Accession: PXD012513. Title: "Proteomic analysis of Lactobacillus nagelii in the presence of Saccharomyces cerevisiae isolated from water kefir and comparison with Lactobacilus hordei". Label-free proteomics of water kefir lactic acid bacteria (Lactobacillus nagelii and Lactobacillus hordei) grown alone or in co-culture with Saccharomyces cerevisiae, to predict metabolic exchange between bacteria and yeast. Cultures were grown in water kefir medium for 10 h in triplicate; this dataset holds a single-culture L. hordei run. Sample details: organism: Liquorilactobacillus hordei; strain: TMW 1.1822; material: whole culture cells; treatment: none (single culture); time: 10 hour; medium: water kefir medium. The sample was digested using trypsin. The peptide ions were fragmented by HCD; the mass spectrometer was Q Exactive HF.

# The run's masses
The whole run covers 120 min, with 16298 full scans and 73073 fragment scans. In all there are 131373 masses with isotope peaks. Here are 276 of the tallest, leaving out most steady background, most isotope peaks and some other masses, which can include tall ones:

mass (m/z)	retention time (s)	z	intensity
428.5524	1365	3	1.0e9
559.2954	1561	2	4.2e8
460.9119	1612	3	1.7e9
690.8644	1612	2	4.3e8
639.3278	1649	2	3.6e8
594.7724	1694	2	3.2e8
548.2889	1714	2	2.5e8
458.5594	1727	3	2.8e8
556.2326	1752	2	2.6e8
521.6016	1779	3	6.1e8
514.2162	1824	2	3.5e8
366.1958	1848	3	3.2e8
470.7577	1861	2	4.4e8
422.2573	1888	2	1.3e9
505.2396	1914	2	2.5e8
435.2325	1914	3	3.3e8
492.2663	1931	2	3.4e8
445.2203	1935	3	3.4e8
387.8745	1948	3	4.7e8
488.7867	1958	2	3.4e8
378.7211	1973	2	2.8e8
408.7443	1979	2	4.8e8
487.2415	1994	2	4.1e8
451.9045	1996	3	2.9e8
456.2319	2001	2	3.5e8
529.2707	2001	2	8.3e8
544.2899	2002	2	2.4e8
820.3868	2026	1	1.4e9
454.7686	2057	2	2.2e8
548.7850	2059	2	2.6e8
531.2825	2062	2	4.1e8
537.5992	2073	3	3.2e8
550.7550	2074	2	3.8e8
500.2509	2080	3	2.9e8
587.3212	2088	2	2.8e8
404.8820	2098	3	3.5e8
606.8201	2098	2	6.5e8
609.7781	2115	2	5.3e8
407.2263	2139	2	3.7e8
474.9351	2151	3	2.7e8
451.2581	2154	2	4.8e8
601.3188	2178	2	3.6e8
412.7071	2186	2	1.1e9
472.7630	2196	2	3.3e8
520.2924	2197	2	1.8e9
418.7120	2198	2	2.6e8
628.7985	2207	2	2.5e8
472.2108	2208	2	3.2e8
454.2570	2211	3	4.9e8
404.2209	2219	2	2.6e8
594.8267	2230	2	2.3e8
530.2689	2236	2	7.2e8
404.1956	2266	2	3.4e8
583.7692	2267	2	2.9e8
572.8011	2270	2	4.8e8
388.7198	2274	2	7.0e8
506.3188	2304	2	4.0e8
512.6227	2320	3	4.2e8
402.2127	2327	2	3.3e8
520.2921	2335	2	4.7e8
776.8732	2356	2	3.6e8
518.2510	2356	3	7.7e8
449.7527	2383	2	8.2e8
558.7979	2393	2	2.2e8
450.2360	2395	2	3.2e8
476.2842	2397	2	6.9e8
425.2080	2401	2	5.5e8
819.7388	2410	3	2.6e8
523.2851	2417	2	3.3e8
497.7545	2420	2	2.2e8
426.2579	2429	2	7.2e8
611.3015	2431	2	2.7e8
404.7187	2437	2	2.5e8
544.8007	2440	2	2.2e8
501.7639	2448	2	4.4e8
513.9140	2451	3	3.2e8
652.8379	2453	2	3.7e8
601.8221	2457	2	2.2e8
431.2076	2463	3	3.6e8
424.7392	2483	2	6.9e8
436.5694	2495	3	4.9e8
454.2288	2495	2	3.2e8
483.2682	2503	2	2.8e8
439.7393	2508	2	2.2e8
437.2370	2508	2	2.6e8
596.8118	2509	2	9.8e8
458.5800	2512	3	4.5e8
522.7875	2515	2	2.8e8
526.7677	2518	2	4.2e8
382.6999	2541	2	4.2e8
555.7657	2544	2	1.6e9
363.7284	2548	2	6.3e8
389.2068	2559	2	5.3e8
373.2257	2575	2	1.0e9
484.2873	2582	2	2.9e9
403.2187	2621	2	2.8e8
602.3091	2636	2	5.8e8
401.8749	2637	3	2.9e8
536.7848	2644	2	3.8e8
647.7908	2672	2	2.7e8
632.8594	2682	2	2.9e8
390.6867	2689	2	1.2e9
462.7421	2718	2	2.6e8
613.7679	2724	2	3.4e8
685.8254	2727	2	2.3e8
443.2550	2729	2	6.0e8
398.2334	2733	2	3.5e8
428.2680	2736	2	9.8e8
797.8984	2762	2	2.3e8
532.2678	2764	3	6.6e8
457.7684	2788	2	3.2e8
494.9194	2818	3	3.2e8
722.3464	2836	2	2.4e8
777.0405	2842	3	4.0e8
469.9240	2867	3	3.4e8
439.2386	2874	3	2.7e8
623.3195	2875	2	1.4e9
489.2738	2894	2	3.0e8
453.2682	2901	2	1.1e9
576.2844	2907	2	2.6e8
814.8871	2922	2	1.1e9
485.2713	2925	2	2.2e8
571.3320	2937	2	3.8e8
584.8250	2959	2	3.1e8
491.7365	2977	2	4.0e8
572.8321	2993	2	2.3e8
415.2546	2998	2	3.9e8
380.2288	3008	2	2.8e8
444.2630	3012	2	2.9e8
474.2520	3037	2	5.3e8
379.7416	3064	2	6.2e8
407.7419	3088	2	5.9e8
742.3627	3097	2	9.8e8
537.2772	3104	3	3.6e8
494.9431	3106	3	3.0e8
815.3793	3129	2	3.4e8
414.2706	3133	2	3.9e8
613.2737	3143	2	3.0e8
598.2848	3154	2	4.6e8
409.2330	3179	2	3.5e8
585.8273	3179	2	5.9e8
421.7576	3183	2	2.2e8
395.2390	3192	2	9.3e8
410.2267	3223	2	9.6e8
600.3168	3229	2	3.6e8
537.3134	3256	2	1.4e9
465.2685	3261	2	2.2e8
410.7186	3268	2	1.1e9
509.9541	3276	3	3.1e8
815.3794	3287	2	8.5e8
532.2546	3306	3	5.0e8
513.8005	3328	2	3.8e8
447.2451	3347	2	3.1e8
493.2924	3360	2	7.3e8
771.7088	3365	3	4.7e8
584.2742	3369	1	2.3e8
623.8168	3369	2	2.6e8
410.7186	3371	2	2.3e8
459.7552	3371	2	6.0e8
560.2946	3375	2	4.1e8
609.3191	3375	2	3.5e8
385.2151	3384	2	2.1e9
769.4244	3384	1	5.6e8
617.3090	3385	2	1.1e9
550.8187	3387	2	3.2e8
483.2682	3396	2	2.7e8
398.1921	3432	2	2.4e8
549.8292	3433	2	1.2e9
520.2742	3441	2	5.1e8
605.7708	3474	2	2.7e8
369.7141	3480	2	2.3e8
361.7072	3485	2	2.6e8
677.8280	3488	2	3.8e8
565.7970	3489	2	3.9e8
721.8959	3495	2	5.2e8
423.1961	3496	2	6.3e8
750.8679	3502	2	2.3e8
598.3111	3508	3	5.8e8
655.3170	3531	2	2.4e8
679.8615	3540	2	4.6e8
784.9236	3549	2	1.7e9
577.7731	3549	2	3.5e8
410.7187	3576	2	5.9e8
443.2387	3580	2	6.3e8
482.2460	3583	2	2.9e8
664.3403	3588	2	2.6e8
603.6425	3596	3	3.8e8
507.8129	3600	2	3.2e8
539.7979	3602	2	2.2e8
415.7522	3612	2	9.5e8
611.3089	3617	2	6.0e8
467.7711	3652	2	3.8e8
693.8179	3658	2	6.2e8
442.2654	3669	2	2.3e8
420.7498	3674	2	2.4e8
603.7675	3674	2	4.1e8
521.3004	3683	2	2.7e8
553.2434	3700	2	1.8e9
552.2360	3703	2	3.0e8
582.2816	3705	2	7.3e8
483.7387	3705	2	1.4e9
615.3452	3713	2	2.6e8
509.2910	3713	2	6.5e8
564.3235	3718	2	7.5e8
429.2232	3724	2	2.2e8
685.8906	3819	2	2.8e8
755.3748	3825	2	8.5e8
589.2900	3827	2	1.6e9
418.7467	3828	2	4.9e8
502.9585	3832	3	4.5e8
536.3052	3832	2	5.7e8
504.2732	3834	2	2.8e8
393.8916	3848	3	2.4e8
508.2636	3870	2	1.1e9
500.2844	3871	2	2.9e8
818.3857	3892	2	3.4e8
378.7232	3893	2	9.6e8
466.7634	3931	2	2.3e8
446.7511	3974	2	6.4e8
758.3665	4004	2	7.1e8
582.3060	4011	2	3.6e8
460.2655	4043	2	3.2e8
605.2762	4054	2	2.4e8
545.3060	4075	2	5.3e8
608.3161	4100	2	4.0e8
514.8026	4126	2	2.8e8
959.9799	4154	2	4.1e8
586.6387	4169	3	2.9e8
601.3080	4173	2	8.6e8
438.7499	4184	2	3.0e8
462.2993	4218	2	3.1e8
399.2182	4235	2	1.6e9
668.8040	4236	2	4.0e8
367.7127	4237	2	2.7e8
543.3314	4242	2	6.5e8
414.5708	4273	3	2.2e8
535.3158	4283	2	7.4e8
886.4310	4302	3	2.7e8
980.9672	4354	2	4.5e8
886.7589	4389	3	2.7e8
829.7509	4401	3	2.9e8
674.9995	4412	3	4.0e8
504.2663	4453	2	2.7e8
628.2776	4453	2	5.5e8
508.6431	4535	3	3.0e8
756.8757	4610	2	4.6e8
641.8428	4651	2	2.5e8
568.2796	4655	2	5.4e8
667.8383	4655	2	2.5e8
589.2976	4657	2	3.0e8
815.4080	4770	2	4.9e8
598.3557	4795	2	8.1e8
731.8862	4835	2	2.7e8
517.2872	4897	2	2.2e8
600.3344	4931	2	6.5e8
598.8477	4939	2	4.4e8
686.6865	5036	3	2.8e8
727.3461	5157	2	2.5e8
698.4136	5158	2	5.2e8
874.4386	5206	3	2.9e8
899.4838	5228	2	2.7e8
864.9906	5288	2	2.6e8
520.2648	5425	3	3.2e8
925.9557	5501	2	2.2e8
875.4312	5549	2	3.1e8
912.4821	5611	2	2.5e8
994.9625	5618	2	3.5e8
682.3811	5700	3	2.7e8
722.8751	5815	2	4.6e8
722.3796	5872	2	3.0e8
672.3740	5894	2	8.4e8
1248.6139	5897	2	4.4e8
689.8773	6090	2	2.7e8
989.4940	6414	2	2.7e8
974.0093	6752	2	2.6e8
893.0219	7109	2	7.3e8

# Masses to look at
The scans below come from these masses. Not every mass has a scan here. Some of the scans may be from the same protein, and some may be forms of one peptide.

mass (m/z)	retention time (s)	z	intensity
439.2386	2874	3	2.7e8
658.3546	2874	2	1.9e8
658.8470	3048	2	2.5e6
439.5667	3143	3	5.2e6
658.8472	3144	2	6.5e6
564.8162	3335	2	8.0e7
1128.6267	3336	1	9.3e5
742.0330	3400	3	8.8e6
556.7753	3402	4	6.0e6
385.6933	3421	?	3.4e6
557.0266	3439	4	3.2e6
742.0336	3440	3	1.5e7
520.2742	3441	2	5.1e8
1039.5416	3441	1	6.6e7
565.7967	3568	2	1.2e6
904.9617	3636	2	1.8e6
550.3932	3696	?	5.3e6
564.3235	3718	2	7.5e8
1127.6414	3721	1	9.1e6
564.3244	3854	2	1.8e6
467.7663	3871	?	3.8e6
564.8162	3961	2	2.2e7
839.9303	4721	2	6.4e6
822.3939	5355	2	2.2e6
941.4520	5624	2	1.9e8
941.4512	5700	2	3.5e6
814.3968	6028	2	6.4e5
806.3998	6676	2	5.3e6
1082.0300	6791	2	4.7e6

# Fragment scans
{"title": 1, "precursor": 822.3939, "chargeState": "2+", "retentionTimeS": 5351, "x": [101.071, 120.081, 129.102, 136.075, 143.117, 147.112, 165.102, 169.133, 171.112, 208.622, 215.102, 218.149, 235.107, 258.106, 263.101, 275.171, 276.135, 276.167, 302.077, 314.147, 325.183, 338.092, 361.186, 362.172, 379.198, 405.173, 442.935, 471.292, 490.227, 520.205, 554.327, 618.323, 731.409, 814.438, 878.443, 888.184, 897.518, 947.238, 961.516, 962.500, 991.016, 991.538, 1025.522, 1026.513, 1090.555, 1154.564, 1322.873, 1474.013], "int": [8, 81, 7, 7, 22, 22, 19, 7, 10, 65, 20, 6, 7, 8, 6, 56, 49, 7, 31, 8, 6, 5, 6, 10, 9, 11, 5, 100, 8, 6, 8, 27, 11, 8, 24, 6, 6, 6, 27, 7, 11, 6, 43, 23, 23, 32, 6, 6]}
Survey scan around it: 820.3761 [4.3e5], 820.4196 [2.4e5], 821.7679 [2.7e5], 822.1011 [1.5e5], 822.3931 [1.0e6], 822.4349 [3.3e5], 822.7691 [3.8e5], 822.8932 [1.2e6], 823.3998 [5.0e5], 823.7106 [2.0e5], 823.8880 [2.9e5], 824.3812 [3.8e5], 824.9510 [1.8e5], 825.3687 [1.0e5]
Peak labels: 147.112: y1, 218.149: y2, 275.171: y3, 471.292: y5, 618.323: y6, 731.409: y7, 878.443: y8, 1025.522: y9, 1154.564: y10, 215.102: b2, 362.172: b3, 490.227: b4, 129.102: y1-18, 554.327: y6-64, 961.516: y9-64, 1090.555: y10-64, 235.107: internal DF-28, 258.106: internal QE, 263.101: internal DF, 276.135: internal FQ, 405.173: internal FQE, 520.205: internal DFQE, 101.071: immonium Q, 120.081: immonium F
Suggested sequence: VDFQEFM[+15.9949]IM[+15.9949]PVGAK (very high, 99%)
Source protein: Enolase (eno, A0A3S6QN75, Liquorilactobacillus hordei)

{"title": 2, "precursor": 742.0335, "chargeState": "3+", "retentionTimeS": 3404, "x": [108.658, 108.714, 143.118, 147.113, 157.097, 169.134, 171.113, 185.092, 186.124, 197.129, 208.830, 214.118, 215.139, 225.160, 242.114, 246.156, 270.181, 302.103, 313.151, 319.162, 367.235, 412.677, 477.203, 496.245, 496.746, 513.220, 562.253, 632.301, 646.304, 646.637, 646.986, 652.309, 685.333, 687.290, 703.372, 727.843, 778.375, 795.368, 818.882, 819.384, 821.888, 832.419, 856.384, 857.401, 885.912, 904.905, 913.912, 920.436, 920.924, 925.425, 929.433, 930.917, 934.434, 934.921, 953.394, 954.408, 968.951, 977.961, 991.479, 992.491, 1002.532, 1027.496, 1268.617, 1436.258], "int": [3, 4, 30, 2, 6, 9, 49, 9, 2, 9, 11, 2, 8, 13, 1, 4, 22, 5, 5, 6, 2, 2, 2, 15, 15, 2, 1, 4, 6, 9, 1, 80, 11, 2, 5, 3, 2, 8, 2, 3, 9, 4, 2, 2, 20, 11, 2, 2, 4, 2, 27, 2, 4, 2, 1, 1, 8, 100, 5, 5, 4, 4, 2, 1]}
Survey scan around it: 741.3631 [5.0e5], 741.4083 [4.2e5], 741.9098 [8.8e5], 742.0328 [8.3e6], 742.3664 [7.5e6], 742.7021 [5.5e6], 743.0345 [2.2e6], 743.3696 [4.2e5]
Peak labels: 147.113: y1, 319.162: y3, 703.372: y6, 832.419: y7, 1002.532: y9, 1268.617: y11, 727.843: y13^2, 778.375: y14^2, 821.888: y15^2, 857.401: y16^2, 885.912: y17^2, 929.433: y18^2, 977.961: y19^2, 652.309: y19^3, 1027.496: y20^2, 685.333: y20^3, 171.113: b2, 270.181: b3, 367.235: b4, 920.436: y18-18^2, 920.924: y18-17^2, 968.951: y19-18^2, 143.118: a2, 157.097: internal PS-28, 169.134: internal VP-28, 185.092: internal PS, 197.129: internal VP, 242.114: internal PSG, 313.151: internal PSGA
Suggested sequence: GIVPSGASTGEHEAVELRDGDK (very high, 99%)
Source protein: Enolase (eno, A0A3S6QN75, Liquorilactobacillus hordei)

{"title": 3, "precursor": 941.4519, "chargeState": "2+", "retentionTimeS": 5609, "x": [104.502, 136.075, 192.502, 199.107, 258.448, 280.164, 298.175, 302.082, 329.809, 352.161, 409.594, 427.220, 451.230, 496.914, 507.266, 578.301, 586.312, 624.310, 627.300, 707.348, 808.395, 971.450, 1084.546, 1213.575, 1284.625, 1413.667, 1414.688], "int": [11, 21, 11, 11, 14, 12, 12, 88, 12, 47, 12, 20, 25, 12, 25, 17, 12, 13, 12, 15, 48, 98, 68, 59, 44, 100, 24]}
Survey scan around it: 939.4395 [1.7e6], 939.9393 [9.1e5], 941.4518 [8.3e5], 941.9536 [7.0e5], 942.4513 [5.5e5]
Peak labels: 507.266: y5, 578.301: y6, 707.348: y7, 808.395: y8, 971.450: y9, 1084.546: y10, 1213.575: y11, 1284.625: y12, 1413.667: y13, 352.161: b4-18, 451.230: b5-18, 199.107: internal PT, 280.164: internal PTV-18, 298.175: internal PTV, 427.220: internal PTVE, 627.300: internal PTVEAE, 136.075: immonium Y
Suggested sequence: GNPTVEAEIYTEAGAFGR (very high, 99%)
Source protein: Enolase (eno, A0A3S6QN75, Liquorilactobacillus hordei)

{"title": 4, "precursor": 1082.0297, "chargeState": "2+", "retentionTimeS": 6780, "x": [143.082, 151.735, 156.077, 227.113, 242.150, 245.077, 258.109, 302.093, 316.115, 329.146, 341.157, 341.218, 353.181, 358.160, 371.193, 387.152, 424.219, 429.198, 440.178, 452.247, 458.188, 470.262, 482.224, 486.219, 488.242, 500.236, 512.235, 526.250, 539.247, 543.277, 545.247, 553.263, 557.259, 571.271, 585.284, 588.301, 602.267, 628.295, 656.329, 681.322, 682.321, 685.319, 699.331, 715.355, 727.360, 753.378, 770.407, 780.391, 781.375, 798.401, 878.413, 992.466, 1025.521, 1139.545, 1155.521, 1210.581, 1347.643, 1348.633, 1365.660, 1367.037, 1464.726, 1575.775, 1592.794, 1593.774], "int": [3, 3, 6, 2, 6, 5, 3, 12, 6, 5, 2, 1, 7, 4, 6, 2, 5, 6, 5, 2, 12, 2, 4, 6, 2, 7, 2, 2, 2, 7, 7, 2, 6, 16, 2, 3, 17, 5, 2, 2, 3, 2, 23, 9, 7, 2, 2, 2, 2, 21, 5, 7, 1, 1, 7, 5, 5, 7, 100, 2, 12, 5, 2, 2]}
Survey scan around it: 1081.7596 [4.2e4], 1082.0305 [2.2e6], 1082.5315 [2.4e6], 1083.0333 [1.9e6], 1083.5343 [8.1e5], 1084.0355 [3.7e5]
Peak labels: 156.077: y1, 227.113: y2, 341.157: y3, 545.247: y5, 602.267: y6, 715.355: y7, 878.413: y8, 992.466: y9, 1155.521: y10, 1365.660: y12, 1464.726: y13, 1592.794: y14, 143.082: b2, 329.146: b4, 458.188: b5, 571.271: b6, 699.331: b7, 798.401: b8, 1348.633: y12-17, 1575.775: y14-17, 440.178: b5-18, 553.263: b6-18, 681.322: b7-18, 780.391: b8-18, 781.375: b8-17, 543.277: a6, 770.407: a8, 242.150: internal LQ, 245.077: internal DE, 258.109: internal AAD, 316.115: internal ADE, 341.218: internal LQV, 353.181: internal ELQ-18, 358.160: internal DEL, 371.193: internal ELQ, 387.152: internal AADE, 429.198: internal ADEL, 470.262: internal ELQV, 486.219: internal DELQ
Suggested sequence: AAADELQVPLYNYLGGFNAH (very high, 99%)
Source protein: Enolase (eno, A0A3S6QN75, Liquorilactobacillus hordei)

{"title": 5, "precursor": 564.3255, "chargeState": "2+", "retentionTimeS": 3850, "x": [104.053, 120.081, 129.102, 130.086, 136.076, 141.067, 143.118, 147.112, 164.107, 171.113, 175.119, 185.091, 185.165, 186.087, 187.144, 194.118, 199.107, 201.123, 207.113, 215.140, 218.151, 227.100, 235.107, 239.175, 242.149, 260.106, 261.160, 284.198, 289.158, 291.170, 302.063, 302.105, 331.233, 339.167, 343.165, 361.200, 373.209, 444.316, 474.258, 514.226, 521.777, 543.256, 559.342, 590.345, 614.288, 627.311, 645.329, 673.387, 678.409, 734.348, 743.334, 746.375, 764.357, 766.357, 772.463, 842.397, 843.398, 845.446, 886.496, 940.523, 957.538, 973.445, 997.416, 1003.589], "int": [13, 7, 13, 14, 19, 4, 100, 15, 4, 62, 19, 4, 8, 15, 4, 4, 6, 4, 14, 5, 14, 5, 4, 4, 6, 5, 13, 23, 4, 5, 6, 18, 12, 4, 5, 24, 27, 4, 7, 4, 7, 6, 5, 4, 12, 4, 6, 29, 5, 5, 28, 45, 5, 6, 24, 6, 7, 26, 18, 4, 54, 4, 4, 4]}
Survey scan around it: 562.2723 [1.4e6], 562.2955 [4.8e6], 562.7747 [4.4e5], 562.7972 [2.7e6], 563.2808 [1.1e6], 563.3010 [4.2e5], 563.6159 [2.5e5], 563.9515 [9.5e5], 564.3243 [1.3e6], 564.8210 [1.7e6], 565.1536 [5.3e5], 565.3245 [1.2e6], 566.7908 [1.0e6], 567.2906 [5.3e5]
Peak labels: 147.112: y1, 218.151: y2, 331.233: y3, 444.316: y4, 559.342: y5, 673.387: y6, 772.463: y7, 886.496: y8, 957.538: y9, 171.113: b2, 242.149: b3, 129.102: y1-18, 130.086: y1-17, 201.123: y2-17, 339.167: b4-17, 143.118: a2, 186.087: internal AN
Suggested sequence: AVANVNDIIAK (very high, 99%)
Source protein: Enolase (eno, A0A3S6QN75, Liquorilactobacillus hordei)

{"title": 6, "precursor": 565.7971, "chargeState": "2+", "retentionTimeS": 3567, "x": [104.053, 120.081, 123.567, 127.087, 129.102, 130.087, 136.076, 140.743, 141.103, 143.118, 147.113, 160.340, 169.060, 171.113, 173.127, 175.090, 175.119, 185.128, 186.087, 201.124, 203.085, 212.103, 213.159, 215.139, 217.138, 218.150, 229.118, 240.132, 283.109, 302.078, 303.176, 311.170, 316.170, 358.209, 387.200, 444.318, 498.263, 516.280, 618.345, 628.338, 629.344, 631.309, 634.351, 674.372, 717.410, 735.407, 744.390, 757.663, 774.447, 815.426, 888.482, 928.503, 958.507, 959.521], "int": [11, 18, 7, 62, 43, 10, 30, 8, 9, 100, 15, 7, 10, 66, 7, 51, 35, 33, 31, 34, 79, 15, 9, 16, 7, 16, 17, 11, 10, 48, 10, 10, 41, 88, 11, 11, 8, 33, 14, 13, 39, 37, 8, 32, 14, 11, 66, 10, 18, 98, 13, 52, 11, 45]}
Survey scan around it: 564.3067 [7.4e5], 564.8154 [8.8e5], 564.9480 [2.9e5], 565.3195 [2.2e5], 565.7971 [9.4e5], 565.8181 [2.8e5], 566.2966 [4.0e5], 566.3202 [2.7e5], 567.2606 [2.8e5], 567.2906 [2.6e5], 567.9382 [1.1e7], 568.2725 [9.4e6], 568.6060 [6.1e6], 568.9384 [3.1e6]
Peak labels: 147.113: y1, 358.209: y3, 516.280: y5, 631.309: y6, 744.390: y7, 815.426: y8, 928.503: y9, 203.085: b2, 316.170: b3, 129.102: y1-18, 130.087: y1-17, 498.263: y5-18, 175.090: a2, 104.053: immonium M
Suggested sequence: AMIALDGTPNK (very high, 99%)
Source protein: Enolase (eno, A0A3S6QN75, Liquorilactobacillus hordei)

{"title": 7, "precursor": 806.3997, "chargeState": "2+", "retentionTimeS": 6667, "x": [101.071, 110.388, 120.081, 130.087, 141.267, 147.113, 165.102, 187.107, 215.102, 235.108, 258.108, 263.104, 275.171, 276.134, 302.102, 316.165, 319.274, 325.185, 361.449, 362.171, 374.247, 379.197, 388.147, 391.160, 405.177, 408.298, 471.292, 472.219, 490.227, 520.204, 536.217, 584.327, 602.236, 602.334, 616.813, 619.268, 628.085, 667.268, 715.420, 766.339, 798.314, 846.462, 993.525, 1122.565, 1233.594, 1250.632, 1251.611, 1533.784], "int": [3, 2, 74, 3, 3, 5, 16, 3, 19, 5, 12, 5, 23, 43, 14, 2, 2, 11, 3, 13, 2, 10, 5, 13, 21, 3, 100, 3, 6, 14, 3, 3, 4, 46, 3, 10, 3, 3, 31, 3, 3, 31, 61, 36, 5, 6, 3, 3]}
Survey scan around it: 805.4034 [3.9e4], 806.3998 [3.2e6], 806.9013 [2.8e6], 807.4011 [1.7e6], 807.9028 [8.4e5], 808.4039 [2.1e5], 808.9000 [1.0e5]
Relative to scan 1, the neutral mass is about 31.99 Da lighter. Shared peaks include scan 1's b2, b3, b4, y1, y3 and y5. Shifted by that mass: scan 1's y8 to 846.462, y9 to 993.525, y10 to 1122.565.
Peak labels: 147.113: y1, 275.171: y3, 471.292: y5, 602.334: y6, 715.420: y7, 846.462: y8, 993.525: y9, 1122.565: y10, 1250.632: y11, 215.102: b2, 362.171: b3, 490.227: b4, 619.268: b5, 766.339: b6, 130.087: y1-17, 1233.594: y11-17, 616.813: y11-18^2, 472.219: b4-18, 187.107: a2, 235.108: internal DF-28, 258.108: internal QE, 263.104: internal DF, 276.134: internal FQ, 325.185: internal PVGA, 391.160: internal DFQ, 405.177: internal FQE, 520.204: internal DFQE, 536.217: internal QEFM, 101.071: immonium Q, 120.081: immonium F
Suggested sequence: VDFQEFMIMPVGAK (very high, 99%)
Source protein: Enolase (eno, A0A3S6QN75, Liquorilactobacillus hordei)

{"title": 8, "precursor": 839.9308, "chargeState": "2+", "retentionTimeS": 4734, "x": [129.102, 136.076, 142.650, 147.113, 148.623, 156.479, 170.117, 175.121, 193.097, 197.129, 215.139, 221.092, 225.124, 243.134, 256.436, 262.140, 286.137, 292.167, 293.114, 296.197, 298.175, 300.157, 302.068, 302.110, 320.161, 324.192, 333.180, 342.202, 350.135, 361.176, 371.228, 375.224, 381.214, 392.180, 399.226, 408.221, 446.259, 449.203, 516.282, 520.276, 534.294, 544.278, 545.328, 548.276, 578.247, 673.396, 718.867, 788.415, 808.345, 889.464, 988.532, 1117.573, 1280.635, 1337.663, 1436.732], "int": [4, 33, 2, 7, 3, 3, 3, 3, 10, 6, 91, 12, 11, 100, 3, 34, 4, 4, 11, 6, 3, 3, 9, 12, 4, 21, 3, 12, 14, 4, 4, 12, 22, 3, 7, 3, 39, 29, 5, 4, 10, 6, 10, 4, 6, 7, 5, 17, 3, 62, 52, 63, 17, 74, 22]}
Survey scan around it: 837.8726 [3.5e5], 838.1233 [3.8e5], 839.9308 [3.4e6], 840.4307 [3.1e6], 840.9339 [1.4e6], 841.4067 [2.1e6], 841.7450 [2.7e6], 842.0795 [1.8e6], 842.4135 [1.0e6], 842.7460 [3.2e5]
Peak labels: 147.113: y1, 262.140: y2, 375.224: y3, 446.259: y4, 545.328: y5, 673.396: y6, 788.415: y7, 889.464: y8, 988.532: y9, 1117.573: y10, 1280.635: y11, 1337.663: y12, 1436.732: y13, 718.867: y13^2, 243.134: b2, 342.202: b3, 399.226: b4, 129.102: y1-18, 225.124: b2-18, 324.192: b3-18, 381.214: b4-18, 544.278: b5-18, 215.139: a2, 371.228: a4, 193.097: internal GY-28, 221.092: internal GY, 293.114: internal YE, 300.157: internal AID, 320.161: internal VGY, 350.135: internal GYE, 392.180: internal YEV, 449.203: internal VGYE, 136.076: immonium Y
Suggested sequence: EIVGYEVTDQVAIDK (very high, 99%)
Source protein: Enolase (eno, A0A3S6QN75, Liquorilactobacillus hordei)

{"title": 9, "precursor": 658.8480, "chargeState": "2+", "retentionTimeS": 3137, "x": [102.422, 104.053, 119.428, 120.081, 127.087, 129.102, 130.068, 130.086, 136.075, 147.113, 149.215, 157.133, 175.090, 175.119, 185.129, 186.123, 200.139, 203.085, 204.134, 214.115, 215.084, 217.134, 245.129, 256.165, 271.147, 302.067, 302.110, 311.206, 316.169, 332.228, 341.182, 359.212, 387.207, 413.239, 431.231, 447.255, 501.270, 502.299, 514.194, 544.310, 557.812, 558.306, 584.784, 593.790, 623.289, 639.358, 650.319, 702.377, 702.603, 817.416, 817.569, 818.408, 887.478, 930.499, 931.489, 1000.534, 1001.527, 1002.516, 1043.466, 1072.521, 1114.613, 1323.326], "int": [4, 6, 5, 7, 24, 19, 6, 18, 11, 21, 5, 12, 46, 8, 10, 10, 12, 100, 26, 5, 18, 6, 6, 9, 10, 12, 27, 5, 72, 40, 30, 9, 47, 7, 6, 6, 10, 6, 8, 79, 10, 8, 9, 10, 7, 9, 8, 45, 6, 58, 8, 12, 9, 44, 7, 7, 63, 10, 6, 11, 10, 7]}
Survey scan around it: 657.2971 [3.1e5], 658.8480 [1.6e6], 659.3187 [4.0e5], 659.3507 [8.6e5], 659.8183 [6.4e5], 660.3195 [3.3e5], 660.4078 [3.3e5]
Compared with scan 6, the neutral mass is about 186.10 Da heavier. Recurring here: that scan's b2, b3 and y1. Moved by the same mass: scan 6's y3 to 544.310 (y5 here), y5 to 702.377 (y7 here), y7 to 930.499 (y9 here), y8 to 1001.527 (y10 here), y9 to 1114.613 (y11 here).
Peak labels: 147.113: y1, 204.134: y2, 332.228: y3, 447.255: y4, 544.310: y5, 702.377: y7, 930.499: y9, 1001.527: y10, 501.270: y10^2, 1114.613: y11, 557.812: y11^2, 203.085: b2, 316.169: b3, 387.207: b4, 129.102: y1-18, 130.086: y1-17, 186.123: y2-18, 175.090: a2, 359.212: a4, 157.133: internal IA-28, 185.129: internal IA, 341.182: internal PN[+0.9840]K, 413.239: internal IALD, 104.053: immonium M
Suggested sequence: AMIALDGTPN[+0.9840]KGK (very high, 99%)
Source protein: Enolase (eno, A0A3S6QN75, Liquorilactobacillus hordei)

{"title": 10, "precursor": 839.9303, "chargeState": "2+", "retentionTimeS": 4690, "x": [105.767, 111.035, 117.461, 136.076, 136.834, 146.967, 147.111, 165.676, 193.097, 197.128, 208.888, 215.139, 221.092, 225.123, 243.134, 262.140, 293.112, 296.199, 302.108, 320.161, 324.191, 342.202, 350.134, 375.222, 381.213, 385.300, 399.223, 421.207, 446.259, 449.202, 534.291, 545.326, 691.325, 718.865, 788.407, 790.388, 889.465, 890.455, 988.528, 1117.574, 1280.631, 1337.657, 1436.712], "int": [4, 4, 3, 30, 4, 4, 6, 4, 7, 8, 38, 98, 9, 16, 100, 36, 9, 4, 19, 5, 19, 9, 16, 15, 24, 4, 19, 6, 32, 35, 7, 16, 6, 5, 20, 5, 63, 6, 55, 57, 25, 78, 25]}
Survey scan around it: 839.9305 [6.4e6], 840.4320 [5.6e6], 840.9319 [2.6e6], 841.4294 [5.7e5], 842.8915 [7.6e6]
The same precursor as scan 8. The peaks in common include scan 8's y7, y8, y9, y10, y11, y12, y13 and y13^2.
Peak labels: 147.111: y1, 262.140: y2, 375.222: y3, 446.259: y4, 545.326: y5, 788.407: y7, 889.465: y8, 988.528: y9, 1117.574: y10, 1280.631: y11, 1337.657: y12, 1436.712: y13, 718.865: y13^2, 243.134: b2, 342.202: b3, 399.223: b4, 691.325: b6, 790.388: b7, 225.123: b2-18, 324.191: b3-18, 381.213: b4-18, 215.139: a2, 193.097: internal GY-28, 221.092: internal GY, 293.112: internal YE, 320.161: internal VGY, 350.134: internal GYE, 449.202: internal VGYE, 136.076: immonium Y
Suggested sequence: EIVGYEVTDQVAIDK (very high, 99%)
Source protein: Enolase (eno, A0A3S6QN75, Liquorilactobacillus hordei)

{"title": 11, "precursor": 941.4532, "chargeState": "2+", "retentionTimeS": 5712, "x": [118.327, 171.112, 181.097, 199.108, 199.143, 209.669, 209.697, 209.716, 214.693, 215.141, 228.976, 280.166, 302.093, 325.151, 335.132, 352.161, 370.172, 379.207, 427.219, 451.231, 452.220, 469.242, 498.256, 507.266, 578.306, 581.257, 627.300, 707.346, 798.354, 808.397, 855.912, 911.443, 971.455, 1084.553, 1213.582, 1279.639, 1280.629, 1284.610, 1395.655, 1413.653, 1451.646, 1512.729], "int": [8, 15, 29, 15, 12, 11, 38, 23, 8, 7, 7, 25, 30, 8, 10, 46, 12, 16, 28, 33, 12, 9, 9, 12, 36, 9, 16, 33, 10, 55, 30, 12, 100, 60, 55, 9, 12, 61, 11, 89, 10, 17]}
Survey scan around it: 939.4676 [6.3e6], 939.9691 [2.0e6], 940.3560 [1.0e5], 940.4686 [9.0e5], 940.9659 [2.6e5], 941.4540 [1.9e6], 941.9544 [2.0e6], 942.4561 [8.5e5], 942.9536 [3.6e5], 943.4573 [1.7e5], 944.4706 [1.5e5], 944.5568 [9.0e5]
The same precursor as scan 3, but 2 min later. Shared peaks include scan 3's y6, y7, y8, y9, y10, y11, y12 and y13.
Peak labels: 379.207: y3, 507.266: y5, 578.306: y6, 707.346: y7, 808.397: y8, 971.455: y9, 1084.553: y10, 1213.582: y11, 1284.610: y12, 1413.653: y13, 1512.729: y14, 855.912: y16^2, 370.172: b4, 469.242: b5, 798.354: b8, 911.443: b9, 1395.655: y13-18, 352.161: b4-18, 451.231: b5-18, 452.220: b5-17, 581.257: b6-17, 171.112: internal PT-28, 181.097: internal PT-18, 199.108: internal PT, 427.219: internal PTVE, 498.256: internal PTVEA, 627.300: internal PTVEAE
Suggested sequence: GNPTVEAEIYTEAGAFGR (very high, 99%)
Source protein: Enolase (eno, A0A3S6QN75, Liquorilactobacillus hordei)

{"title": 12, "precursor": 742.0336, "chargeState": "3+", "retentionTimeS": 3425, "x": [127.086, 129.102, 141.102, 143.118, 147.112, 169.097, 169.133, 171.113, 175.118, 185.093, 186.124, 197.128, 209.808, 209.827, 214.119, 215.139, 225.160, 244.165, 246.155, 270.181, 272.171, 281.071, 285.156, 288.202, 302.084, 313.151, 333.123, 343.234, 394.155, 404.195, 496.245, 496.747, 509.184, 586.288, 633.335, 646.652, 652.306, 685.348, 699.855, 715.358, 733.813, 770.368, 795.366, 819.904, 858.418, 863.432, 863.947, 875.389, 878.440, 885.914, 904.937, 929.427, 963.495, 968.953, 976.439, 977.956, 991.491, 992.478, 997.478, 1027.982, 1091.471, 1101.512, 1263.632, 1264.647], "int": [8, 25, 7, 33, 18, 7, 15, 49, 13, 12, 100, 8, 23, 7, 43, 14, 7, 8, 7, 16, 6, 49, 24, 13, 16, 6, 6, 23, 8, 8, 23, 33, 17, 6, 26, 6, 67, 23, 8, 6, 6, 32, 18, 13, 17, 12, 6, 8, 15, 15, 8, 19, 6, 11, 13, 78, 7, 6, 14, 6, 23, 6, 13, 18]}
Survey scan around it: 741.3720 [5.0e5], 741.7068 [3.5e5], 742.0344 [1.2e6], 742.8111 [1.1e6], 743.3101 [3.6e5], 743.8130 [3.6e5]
Same precursor as scan 2 and at about the same time. Shared peaks include scan 2's b2, b3, y1, y17^2, y18^2, y19^2 and y19^3.
Peak labels: 147.112: y1, 885.914: y17^2, 929.427: y18^2, 977.956: y19^2, 652.306: y19^3, 171.113: b2, 270.181: b3, 129.102: y1-18, 968.953: y19-18^2, 143.118: a2, 313.151: internal PSGA
Suggested sequence: GIVPSGASTGEHEAVELRDGDK (low, 60%)
Source protein: Enolase (eno, A0A3S6QN75, Liquorilactobacillus hordei), if the peptide is right

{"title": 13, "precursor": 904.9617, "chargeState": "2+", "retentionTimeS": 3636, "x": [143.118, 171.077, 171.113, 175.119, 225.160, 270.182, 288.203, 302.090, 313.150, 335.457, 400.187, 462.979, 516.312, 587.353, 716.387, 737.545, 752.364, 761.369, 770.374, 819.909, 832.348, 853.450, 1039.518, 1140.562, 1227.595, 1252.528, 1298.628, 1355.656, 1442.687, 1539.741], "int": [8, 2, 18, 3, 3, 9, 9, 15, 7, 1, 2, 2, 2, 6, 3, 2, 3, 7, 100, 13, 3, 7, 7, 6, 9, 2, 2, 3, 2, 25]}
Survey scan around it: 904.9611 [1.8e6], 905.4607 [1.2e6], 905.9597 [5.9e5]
Against scan 2, the neutral mass is about 415.17 Da lighter. Shared peaks include that scan's b2 and b3. Shifted by that mass, divided by the ion's charge: scan 2's y6 to 288.203 (y2 here), y9 to 587.353 (y5 here), y11 to 853.450 (y7 here), y19^2 to 770.374 (y15^2 here), y20^2 to 819.909 (y16^2 here).
Peak labels: 175.119: y1, 288.203: y2, 516.312: y4, 587.353: y5, 716.387: y6, 853.450: y7, 1039.518: y9, 1140.562: y10, 1227.595: y11, 1298.628: y12, 1355.656: y13, 1442.687: y14, 1539.741: y15, 770.374: y15^2, 819.909: y16^2, 171.113: b2, 270.182: b3, 761.369: b16^2, 752.364: b16-18^2, 143.118: a2, 313.150: internal PSGA
Suggested sequence: GIVPSGASTGEHEAVELR (very high, 99%)
Source protein: Enolase (eno, A0A3S6QN75, Liquorilactobacillus hordei)

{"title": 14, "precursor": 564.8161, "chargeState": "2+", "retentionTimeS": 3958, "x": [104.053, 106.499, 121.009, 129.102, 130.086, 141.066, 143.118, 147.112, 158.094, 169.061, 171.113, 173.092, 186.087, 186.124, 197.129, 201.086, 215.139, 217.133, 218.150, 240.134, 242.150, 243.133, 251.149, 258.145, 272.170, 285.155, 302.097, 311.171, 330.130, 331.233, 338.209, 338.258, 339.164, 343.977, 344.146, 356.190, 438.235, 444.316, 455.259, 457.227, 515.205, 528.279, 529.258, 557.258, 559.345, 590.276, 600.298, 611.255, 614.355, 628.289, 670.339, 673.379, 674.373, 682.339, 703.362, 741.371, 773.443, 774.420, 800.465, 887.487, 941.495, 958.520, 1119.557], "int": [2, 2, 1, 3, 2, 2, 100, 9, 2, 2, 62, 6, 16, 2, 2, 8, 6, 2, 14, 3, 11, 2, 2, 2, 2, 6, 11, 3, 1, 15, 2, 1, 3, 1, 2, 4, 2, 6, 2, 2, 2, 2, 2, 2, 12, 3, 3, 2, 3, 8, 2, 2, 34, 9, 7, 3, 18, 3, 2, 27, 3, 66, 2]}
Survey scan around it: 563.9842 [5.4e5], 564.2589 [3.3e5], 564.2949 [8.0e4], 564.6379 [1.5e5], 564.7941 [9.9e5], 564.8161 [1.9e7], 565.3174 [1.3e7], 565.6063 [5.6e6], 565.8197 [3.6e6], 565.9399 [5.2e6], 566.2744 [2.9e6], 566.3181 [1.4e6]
Against scan 5, the neutral mass is about 0.98 Da heavier. The peaks in common include scan 5's b2, b3, y1, y2, y3, y4 and y5. Shifted by that mass: that scan's y6 to 674.373, y7 to 773.443, y8 to 887.487, y9 to 958.520.
Peak labels: 147.112: y1, 218.150: y2, 331.233: y3, 444.316: y4, 559.345: y5, 674.373: y6, 773.443: y7, 887.487: y8, 958.520: y9, 171.113: b2, 242.150: b3, 356.190: b4, 455.259: b5, 129.102: y1-18, 130.086: y1-17, 941.495: y9-17, 339.164: b4-17, 438.235: b5-17, 143.118: a2, 158.094: internal AN-28, 186.087: internal AN, 285.155: internal VAN, 330.130: internal VN[+0.9840]D, 344.146: internal N[+0.9840]DI, 457.227: internal N[+0.9840]DII
Suggested sequence: AVANVN[+0.9840]DIIAK (very high, 99%)
Source protein: Enolase (eno, A0A3S6QN75, Liquorilactobacillus hordei)

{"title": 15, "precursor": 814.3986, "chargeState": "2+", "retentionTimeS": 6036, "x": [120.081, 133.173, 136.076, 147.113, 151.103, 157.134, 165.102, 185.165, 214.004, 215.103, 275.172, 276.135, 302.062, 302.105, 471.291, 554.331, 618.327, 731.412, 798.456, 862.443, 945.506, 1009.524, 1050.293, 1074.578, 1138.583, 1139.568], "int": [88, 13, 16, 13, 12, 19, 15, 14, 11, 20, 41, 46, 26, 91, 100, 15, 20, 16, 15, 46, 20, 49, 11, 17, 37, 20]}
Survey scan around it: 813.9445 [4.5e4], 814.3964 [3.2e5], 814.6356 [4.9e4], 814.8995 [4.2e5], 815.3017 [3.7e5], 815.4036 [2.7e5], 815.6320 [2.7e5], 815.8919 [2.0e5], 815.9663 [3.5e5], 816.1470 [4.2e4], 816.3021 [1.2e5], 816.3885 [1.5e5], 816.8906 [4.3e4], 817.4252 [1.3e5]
Compared with scan 1, this peptide measures about 15.99 Da lighter. Shared peaks include that scan's b2, y1, y3, y5, y6 and y7. Moved by the same mass: scan 1's y8 to 862.443, y9 to 1009.524.
Peak labels: 147.113: y1, 275.172: y3, 471.291: y5, 618.327: y6, 731.412: y7, 862.443: y8, 1009.524: y9, 215.103: b2, 554.331: y6-64, 798.456: y8-64, 276.135: internal FQ, 120.081: immonium F
Suggested sequence: VDFQEFMIM[+15.9949]PVGAK (very high, 99%)
Source protein: Enolase (eno, A0A3S6QN75, Liquorilactobacillus hordei)

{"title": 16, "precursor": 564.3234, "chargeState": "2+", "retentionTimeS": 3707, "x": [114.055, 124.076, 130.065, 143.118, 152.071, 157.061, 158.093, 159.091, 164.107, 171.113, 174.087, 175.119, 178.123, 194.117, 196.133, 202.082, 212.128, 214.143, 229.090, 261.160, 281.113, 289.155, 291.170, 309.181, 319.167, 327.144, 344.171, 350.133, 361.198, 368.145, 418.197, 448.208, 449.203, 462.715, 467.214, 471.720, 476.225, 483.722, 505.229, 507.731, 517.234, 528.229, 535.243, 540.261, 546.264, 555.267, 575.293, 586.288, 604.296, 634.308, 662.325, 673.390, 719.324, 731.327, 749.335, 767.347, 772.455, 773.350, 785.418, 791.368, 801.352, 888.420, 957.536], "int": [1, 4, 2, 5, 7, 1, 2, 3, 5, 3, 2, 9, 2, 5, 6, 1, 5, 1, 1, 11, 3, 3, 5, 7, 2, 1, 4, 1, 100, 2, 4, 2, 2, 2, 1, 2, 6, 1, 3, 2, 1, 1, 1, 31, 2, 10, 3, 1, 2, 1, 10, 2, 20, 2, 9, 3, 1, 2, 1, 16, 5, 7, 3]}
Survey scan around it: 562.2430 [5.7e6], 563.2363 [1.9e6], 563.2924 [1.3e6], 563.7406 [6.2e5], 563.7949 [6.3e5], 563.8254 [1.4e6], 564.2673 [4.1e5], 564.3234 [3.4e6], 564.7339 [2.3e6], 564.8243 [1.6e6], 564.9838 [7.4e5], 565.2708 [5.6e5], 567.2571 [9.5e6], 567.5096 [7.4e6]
The same precursor as scan 5, but 2 min earlier. Recurring here: that scan's b2, y6, y7 and y9.
Peak labels: 673.390: y6, 772.455: y7, 957.536: y9, 171.113: b2, 143.118: a2
Suggested sequence: AVANVNDIIAK (high, 90%)
Source protein: Enolase (eno, A0A3S6QN75, Liquorilactobacillus hordei)

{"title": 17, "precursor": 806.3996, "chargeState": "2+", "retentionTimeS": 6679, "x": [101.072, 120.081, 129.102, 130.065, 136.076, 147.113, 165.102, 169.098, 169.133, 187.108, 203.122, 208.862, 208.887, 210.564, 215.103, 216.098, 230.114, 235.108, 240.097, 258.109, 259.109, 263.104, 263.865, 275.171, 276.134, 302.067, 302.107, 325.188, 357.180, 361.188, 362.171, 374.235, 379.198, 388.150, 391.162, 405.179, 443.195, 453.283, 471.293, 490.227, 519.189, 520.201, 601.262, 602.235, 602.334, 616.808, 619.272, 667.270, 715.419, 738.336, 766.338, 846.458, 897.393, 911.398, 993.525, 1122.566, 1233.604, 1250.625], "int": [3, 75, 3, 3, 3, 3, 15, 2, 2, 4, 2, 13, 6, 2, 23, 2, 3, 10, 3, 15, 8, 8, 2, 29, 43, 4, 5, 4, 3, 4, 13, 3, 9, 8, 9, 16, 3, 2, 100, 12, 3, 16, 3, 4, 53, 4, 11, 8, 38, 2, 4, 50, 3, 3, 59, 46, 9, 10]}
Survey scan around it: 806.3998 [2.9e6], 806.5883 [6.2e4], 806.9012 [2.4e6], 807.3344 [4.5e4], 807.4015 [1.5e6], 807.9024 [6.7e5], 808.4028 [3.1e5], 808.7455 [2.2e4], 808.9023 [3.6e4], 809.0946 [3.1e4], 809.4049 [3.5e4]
The same precursor as scan 7 and at about the same time. Shared peaks include that scan's y3, y5, y6, y7, y8, y9, y10 and y11.
Peak labels: 147.113: y1, 275.171: y3, 374.235: y4, 471.293: y5, 602.334: y6, 715.419: y7, 846.458: y8, 993.525: y9, 1122.566: y10, 1250.625: y11, 215.103: b2, 362.171: b3, 490.227: b4, 619.272: b5, 766.338: b6, 897.393: b7, 129.102: y1-18, 1233.604: y11-17, 616.808: y11-18^2, 601.262: b5-18, 187.108: a2, 230.114: internal QE-28, 235.108: internal DF-28, 240.097: internal QE-18, 258.109: internal QE, 263.104: internal DF, 276.134: internal FQ, 325.188: internal PVGA, 391.162: internal DFQ, 405.179: internal FQE, 520.201: internal DFQE, 101.072: immonium Q, 120.081: immonium F
Suggested sequence: VDFQEFMIMPVGAK (very high, 99%)
Source protein: Enolase (eno, A0A3S6QN75, Liquorilactobacillus hordei)

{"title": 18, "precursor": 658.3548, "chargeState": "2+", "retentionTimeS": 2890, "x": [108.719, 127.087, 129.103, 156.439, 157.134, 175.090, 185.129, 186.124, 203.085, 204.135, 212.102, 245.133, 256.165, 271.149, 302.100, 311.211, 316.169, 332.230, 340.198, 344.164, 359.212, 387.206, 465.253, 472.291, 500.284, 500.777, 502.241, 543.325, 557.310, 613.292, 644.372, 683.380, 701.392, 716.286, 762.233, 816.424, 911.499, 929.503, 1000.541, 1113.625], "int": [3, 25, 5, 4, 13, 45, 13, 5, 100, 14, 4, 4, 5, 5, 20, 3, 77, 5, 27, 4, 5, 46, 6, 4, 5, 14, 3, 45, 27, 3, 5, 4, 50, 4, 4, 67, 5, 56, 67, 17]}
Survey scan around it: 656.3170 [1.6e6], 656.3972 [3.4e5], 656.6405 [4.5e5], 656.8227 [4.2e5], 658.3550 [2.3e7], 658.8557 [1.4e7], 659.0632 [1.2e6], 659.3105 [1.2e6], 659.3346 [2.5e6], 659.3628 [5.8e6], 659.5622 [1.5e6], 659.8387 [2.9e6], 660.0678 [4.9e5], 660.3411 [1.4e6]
Compared with scan 9, the neutral mass is about 0.99 Da lighter. Shared peaks include that scan's b2, b3, b4, y2 and y3. Moved by the same mass, divided by the ion's charge: that scan's y5 to 543.325, y7 to 701.392, y9 to 929.503, y10 to 1000.541, y10^2 to 500.777.
Peak labels: 204.135: y2, 332.230: y3, 543.325: y5, 644.372: y6, 701.392: y7, 816.424: y8, 929.503: y9, 465.253: y9^2, 1000.541: y10, 500.777: y10^2, 1113.625: y11, 557.310: y11^2, 203.085: b2, 316.169: b3, 387.206: b4, 500.284: b5, 129.103: y1-18, 186.124: y2-18, 683.380: y7-18, 911.499: y9-18, 175.090: a2, 359.212: a4, 157.134: internal IA-28, 185.129: internal IA, 212.102: internal PN, 245.133: internal MI, 340.198: internal PNK
Suggested sequence: AMIALDGTPNKGK (very high, 99%)
Source protein: Enolase (eno, A0A3S6QN75, Liquorilactobacillus hordei)

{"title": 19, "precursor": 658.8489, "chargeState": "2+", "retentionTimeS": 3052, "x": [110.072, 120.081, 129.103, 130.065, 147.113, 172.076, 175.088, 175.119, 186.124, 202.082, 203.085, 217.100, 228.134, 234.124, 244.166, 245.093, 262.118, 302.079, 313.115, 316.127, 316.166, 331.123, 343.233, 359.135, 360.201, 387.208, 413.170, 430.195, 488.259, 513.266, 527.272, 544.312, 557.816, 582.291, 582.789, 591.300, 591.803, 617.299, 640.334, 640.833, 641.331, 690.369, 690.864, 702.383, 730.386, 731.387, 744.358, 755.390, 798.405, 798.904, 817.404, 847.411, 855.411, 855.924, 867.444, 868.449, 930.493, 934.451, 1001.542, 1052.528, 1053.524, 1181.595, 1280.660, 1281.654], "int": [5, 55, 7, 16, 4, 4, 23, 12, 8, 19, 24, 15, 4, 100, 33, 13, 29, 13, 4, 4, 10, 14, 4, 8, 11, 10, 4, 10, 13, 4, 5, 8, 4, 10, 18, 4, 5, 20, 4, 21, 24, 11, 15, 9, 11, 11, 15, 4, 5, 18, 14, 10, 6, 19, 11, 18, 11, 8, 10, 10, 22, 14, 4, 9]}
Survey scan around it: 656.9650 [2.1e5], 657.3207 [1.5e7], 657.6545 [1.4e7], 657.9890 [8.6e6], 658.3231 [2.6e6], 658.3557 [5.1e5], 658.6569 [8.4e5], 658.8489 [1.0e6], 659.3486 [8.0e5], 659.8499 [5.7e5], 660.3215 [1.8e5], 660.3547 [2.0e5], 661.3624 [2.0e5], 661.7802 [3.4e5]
The same precursor as scan 9. The peaks in common include scan 9's b3, b4, y1, y5, y7, y9, y10 and y11^2.
Peak labels: 147.113: y1, 544.312: y5, 702.383: y7, 817.404: y8, 930.493: y9, 1001.542: y10, 557.816: y11^2, 203.085: b2, 316.166: b3, 387.208: b4, 129.103: y1-18, 186.124: y2-18, 755.390: b8-18, 175.088: a2
Suggested sequence: AMIALDGTPN[+0.9840]KGK (high, 85%)
Source protein: Enolase (eno, A0A3S6QN75, Liquorilactobacillus hordei)

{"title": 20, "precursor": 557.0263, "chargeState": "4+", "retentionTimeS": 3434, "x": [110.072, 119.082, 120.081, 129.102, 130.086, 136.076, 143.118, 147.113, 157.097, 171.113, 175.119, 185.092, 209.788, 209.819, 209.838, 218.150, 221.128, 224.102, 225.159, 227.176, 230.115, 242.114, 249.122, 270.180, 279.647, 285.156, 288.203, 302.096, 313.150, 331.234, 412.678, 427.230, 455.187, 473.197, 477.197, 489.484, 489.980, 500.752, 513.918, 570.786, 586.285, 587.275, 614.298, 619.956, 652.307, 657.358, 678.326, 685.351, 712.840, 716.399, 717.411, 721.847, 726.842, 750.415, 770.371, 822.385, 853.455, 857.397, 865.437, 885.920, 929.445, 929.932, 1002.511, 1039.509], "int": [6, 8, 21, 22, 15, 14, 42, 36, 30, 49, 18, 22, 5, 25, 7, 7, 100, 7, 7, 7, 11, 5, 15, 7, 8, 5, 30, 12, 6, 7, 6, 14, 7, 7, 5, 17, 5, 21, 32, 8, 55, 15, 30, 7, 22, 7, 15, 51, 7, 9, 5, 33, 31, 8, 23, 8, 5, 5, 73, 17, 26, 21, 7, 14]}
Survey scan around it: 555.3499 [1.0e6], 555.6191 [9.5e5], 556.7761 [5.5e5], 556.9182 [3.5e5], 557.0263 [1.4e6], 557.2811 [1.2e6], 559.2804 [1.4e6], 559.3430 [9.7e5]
Peak labels: 147.113: y1, 1002.511: y9, 857.397: y16^2, 885.920: y17^2, 929.445: y18^2, 619.956: y18^3, 652.307: y19^3, 489.484: y19^4, 171.113: b2, 270.180: b3, 1039.509: b21^2, 129.102: y1-18, 130.086: y1-17, 685.351: y6-18, 143.118: a2, 224.102: internal PSG-18, 242.114: internal PSG, 313.150: internal PSGA, 110.072: immonium H
Suggested sequence: GIVPSGASTGEHEAVELRDGDK at M+1 (high, 90%)
Source protein: Enolase (eno, A0A3S6QN75, Liquorilactobacillus hordei)

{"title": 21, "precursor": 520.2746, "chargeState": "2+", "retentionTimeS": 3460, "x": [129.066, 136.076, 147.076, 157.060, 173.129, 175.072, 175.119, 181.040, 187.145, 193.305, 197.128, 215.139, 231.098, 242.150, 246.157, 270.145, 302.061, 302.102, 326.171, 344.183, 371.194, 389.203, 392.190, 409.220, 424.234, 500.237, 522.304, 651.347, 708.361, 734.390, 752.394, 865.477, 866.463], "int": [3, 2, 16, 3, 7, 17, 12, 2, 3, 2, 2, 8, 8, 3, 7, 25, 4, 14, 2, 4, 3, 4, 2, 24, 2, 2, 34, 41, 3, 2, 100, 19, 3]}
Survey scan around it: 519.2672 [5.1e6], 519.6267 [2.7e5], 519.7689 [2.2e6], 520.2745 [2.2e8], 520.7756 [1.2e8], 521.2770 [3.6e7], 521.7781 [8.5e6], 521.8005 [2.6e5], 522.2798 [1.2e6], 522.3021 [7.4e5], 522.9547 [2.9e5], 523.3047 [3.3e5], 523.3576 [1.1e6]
Peak labels: 175.119: y1, 246.157: y2, 409.220: y3, 522.304: y4, 651.347: y5, 752.394: y6, 865.477: y7, 175.072: b2, 389.203: b4, 392.190: y3-17, 734.390: y6-18, 424.234: y7-18^2, 157.060: b2-18, 270.145: b3-18, 371.194: b4-18, 500.237: b5-18, 147.076: a2, 187.145: internal IT-28, 197.128: internal IT-18, 215.139: internal IT, 231.098: internal TE, 326.171: internal ITE-18, 344.183: internal ITE, 136.076: immonium Y
Suggested sequence: SSITEIYAR (very high, 99%)
Source protein: Enolase (eno, A0A3S6QN75, Liquorilactobacillus hordei)

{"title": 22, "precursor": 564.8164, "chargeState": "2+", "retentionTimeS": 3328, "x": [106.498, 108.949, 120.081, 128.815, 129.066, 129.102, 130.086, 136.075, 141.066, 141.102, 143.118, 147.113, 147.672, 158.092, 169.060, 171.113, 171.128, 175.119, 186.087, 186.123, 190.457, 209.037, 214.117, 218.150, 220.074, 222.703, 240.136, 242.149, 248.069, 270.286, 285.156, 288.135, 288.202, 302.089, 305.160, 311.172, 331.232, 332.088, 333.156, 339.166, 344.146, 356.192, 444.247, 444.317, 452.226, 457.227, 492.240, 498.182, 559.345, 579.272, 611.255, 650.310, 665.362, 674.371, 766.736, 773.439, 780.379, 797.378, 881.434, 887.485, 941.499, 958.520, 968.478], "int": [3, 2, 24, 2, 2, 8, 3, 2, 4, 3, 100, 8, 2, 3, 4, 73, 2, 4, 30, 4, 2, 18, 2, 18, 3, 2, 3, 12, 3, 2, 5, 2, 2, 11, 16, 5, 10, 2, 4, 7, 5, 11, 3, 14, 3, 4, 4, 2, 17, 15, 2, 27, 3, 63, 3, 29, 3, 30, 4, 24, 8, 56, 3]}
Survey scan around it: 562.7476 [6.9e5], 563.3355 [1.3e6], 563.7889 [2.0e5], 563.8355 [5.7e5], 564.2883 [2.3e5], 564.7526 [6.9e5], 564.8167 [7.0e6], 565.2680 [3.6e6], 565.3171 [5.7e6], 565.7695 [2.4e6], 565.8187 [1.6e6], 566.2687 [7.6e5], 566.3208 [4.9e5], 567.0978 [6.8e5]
Same precursor as scan 14, but 10 min earlier. Shared peaks include that scan's y2, y3, y4, y5, y6, y7, y8 and y9.
Peak labels: 147.113: y1, 218.150: y2, 331.232: y3, 444.317: y4, 559.345: y5, 674.371: y6, 773.439: y7, 887.485: y8, 444.247: y8^2, 958.520: y9, 171.113: b2, 242.149: b3, 356.192: b4, 129.102: y1-18, 130.086: y1-17, 941.499: y9-17, 339.166: b4-17, 143.118: a2, 158.092: internal AN-28, 186.087: internal AN, 186.123: internal NV-28, 214.117: internal NV, 285.156: internal VAN, 344.146: internal N[+0.9840]DI, 457.227: internal N[+0.9840]DII
Suggested sequence: AVANVN[+0.9840]DIIAK (very high, 99%)
Source protein: Enolase (eno, A0A3S6QN75, Liquorilactobacillus hordei)

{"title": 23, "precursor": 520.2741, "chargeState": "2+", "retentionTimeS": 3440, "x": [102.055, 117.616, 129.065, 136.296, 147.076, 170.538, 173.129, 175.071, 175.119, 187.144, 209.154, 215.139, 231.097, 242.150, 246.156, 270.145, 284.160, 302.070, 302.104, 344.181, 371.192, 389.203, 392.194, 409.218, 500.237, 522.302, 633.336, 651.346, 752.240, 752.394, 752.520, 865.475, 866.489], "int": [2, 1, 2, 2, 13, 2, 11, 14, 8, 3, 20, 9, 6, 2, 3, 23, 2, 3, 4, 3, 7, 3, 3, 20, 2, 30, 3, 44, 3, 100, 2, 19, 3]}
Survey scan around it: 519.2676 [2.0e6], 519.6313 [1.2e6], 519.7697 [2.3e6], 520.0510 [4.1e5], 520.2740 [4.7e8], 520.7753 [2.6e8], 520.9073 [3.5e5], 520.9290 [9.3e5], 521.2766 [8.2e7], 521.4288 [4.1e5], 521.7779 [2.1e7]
Same precursor as scan 21 and at about the same time. Recurring here: scan 21's b4, y1, y2, y3, y4, y5, y6 and y7.
Peak labels: 175.119: y1, 246.156: y2, 409.218: y3, 522.302: y4, 651.346: y5, 752.394: y6, 865.475: y7, 175.071: b2, 389.203: b4, 392.194: y3-17, 633.336: y5-18, 270.145: b3-18, 371.192: b4-18, 500.237: b5-18, 147.076: a2, 187.144: internal IT-28, 215.139: internal IT, 231.097: internal TE, 344.181: internal ITE, 102.055: immonium E
Suggested sequence: SSITEIYAR (very high, 99%)
Source protein: Enolase (eno, A0A3S6QN75, Liquorilactobacillus hordei)

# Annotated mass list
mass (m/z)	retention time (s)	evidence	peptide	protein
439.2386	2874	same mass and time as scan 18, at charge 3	AMIALDGTPNKGK	eno
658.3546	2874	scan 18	AMIALDGTPNKGK	eno
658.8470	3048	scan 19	AMIALDGTPN[+0.9840]KGK	eno
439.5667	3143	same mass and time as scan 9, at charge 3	AMIALDGTPN[+0.9840]KGK	eno
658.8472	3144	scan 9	AMIALDGTPN[+0.9840]KGK	eno
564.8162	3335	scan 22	AVANVN[+0.9840]DIIAK	eno
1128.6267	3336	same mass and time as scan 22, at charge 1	AVANVN[+0.9840]DIIAK	eno
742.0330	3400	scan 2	GIVPSGASTGEHEAVELRDGDK	eno
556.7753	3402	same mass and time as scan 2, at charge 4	GIVPSGASTGEHEAVELRDGDK	eno
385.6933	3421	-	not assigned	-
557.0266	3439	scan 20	GIVPSGASTGEHEAVELRDGDK at M+1	eno
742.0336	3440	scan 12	GIVPSGASTGEHEAVELRDGDK (uncertain)	eno, if the peptide is right
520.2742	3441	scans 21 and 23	SSITEIYAR	eno
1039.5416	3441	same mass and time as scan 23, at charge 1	SSITEIYAR	eno
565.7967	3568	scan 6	AMIALDGTPNK	eno
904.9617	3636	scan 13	GIVPSGASTGEHEAVELR	eno
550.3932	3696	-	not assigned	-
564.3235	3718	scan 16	AVANVNDIIAK	eno
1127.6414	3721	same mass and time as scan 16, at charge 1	AVANVNDIIAK	eno
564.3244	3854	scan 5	AVANVNDIIAK	eno
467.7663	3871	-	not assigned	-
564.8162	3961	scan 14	AVANVN[+0.9840]DIIAK	eno
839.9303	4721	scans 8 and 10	EIVGYEVTDQVAIDK	eno
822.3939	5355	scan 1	VDFQEFM[+15.9949]IM[+15.9949]PVGAK	eno
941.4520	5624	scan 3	GNPTVEAEIYTEAGAFGR	eno
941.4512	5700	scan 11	GNPTVEAEIYTEAGAFGR	eno
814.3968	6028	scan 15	VDFQEFMIM[+15.9949]PVGAK	eno
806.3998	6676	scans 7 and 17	VDFQEFMIMPVGAK	eno
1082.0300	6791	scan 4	AAADELQVPLYNYLGGFNAH	eno

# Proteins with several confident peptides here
- Scans 1, 2, 3, 4, 5, 6, 7, 8, 9, 10, 11, 13, 14, 15, 16, 17, 18, 19, 20, 21, 22 and 23: 10 peptides of Enolase (eno, A0A3S6QN75, Liquorilactobacillus hordei). These scans cover residues 2-10, 17-56, 67-105, 121-140 and 160-173 of its 441 residues. Scan 12 may belong here too.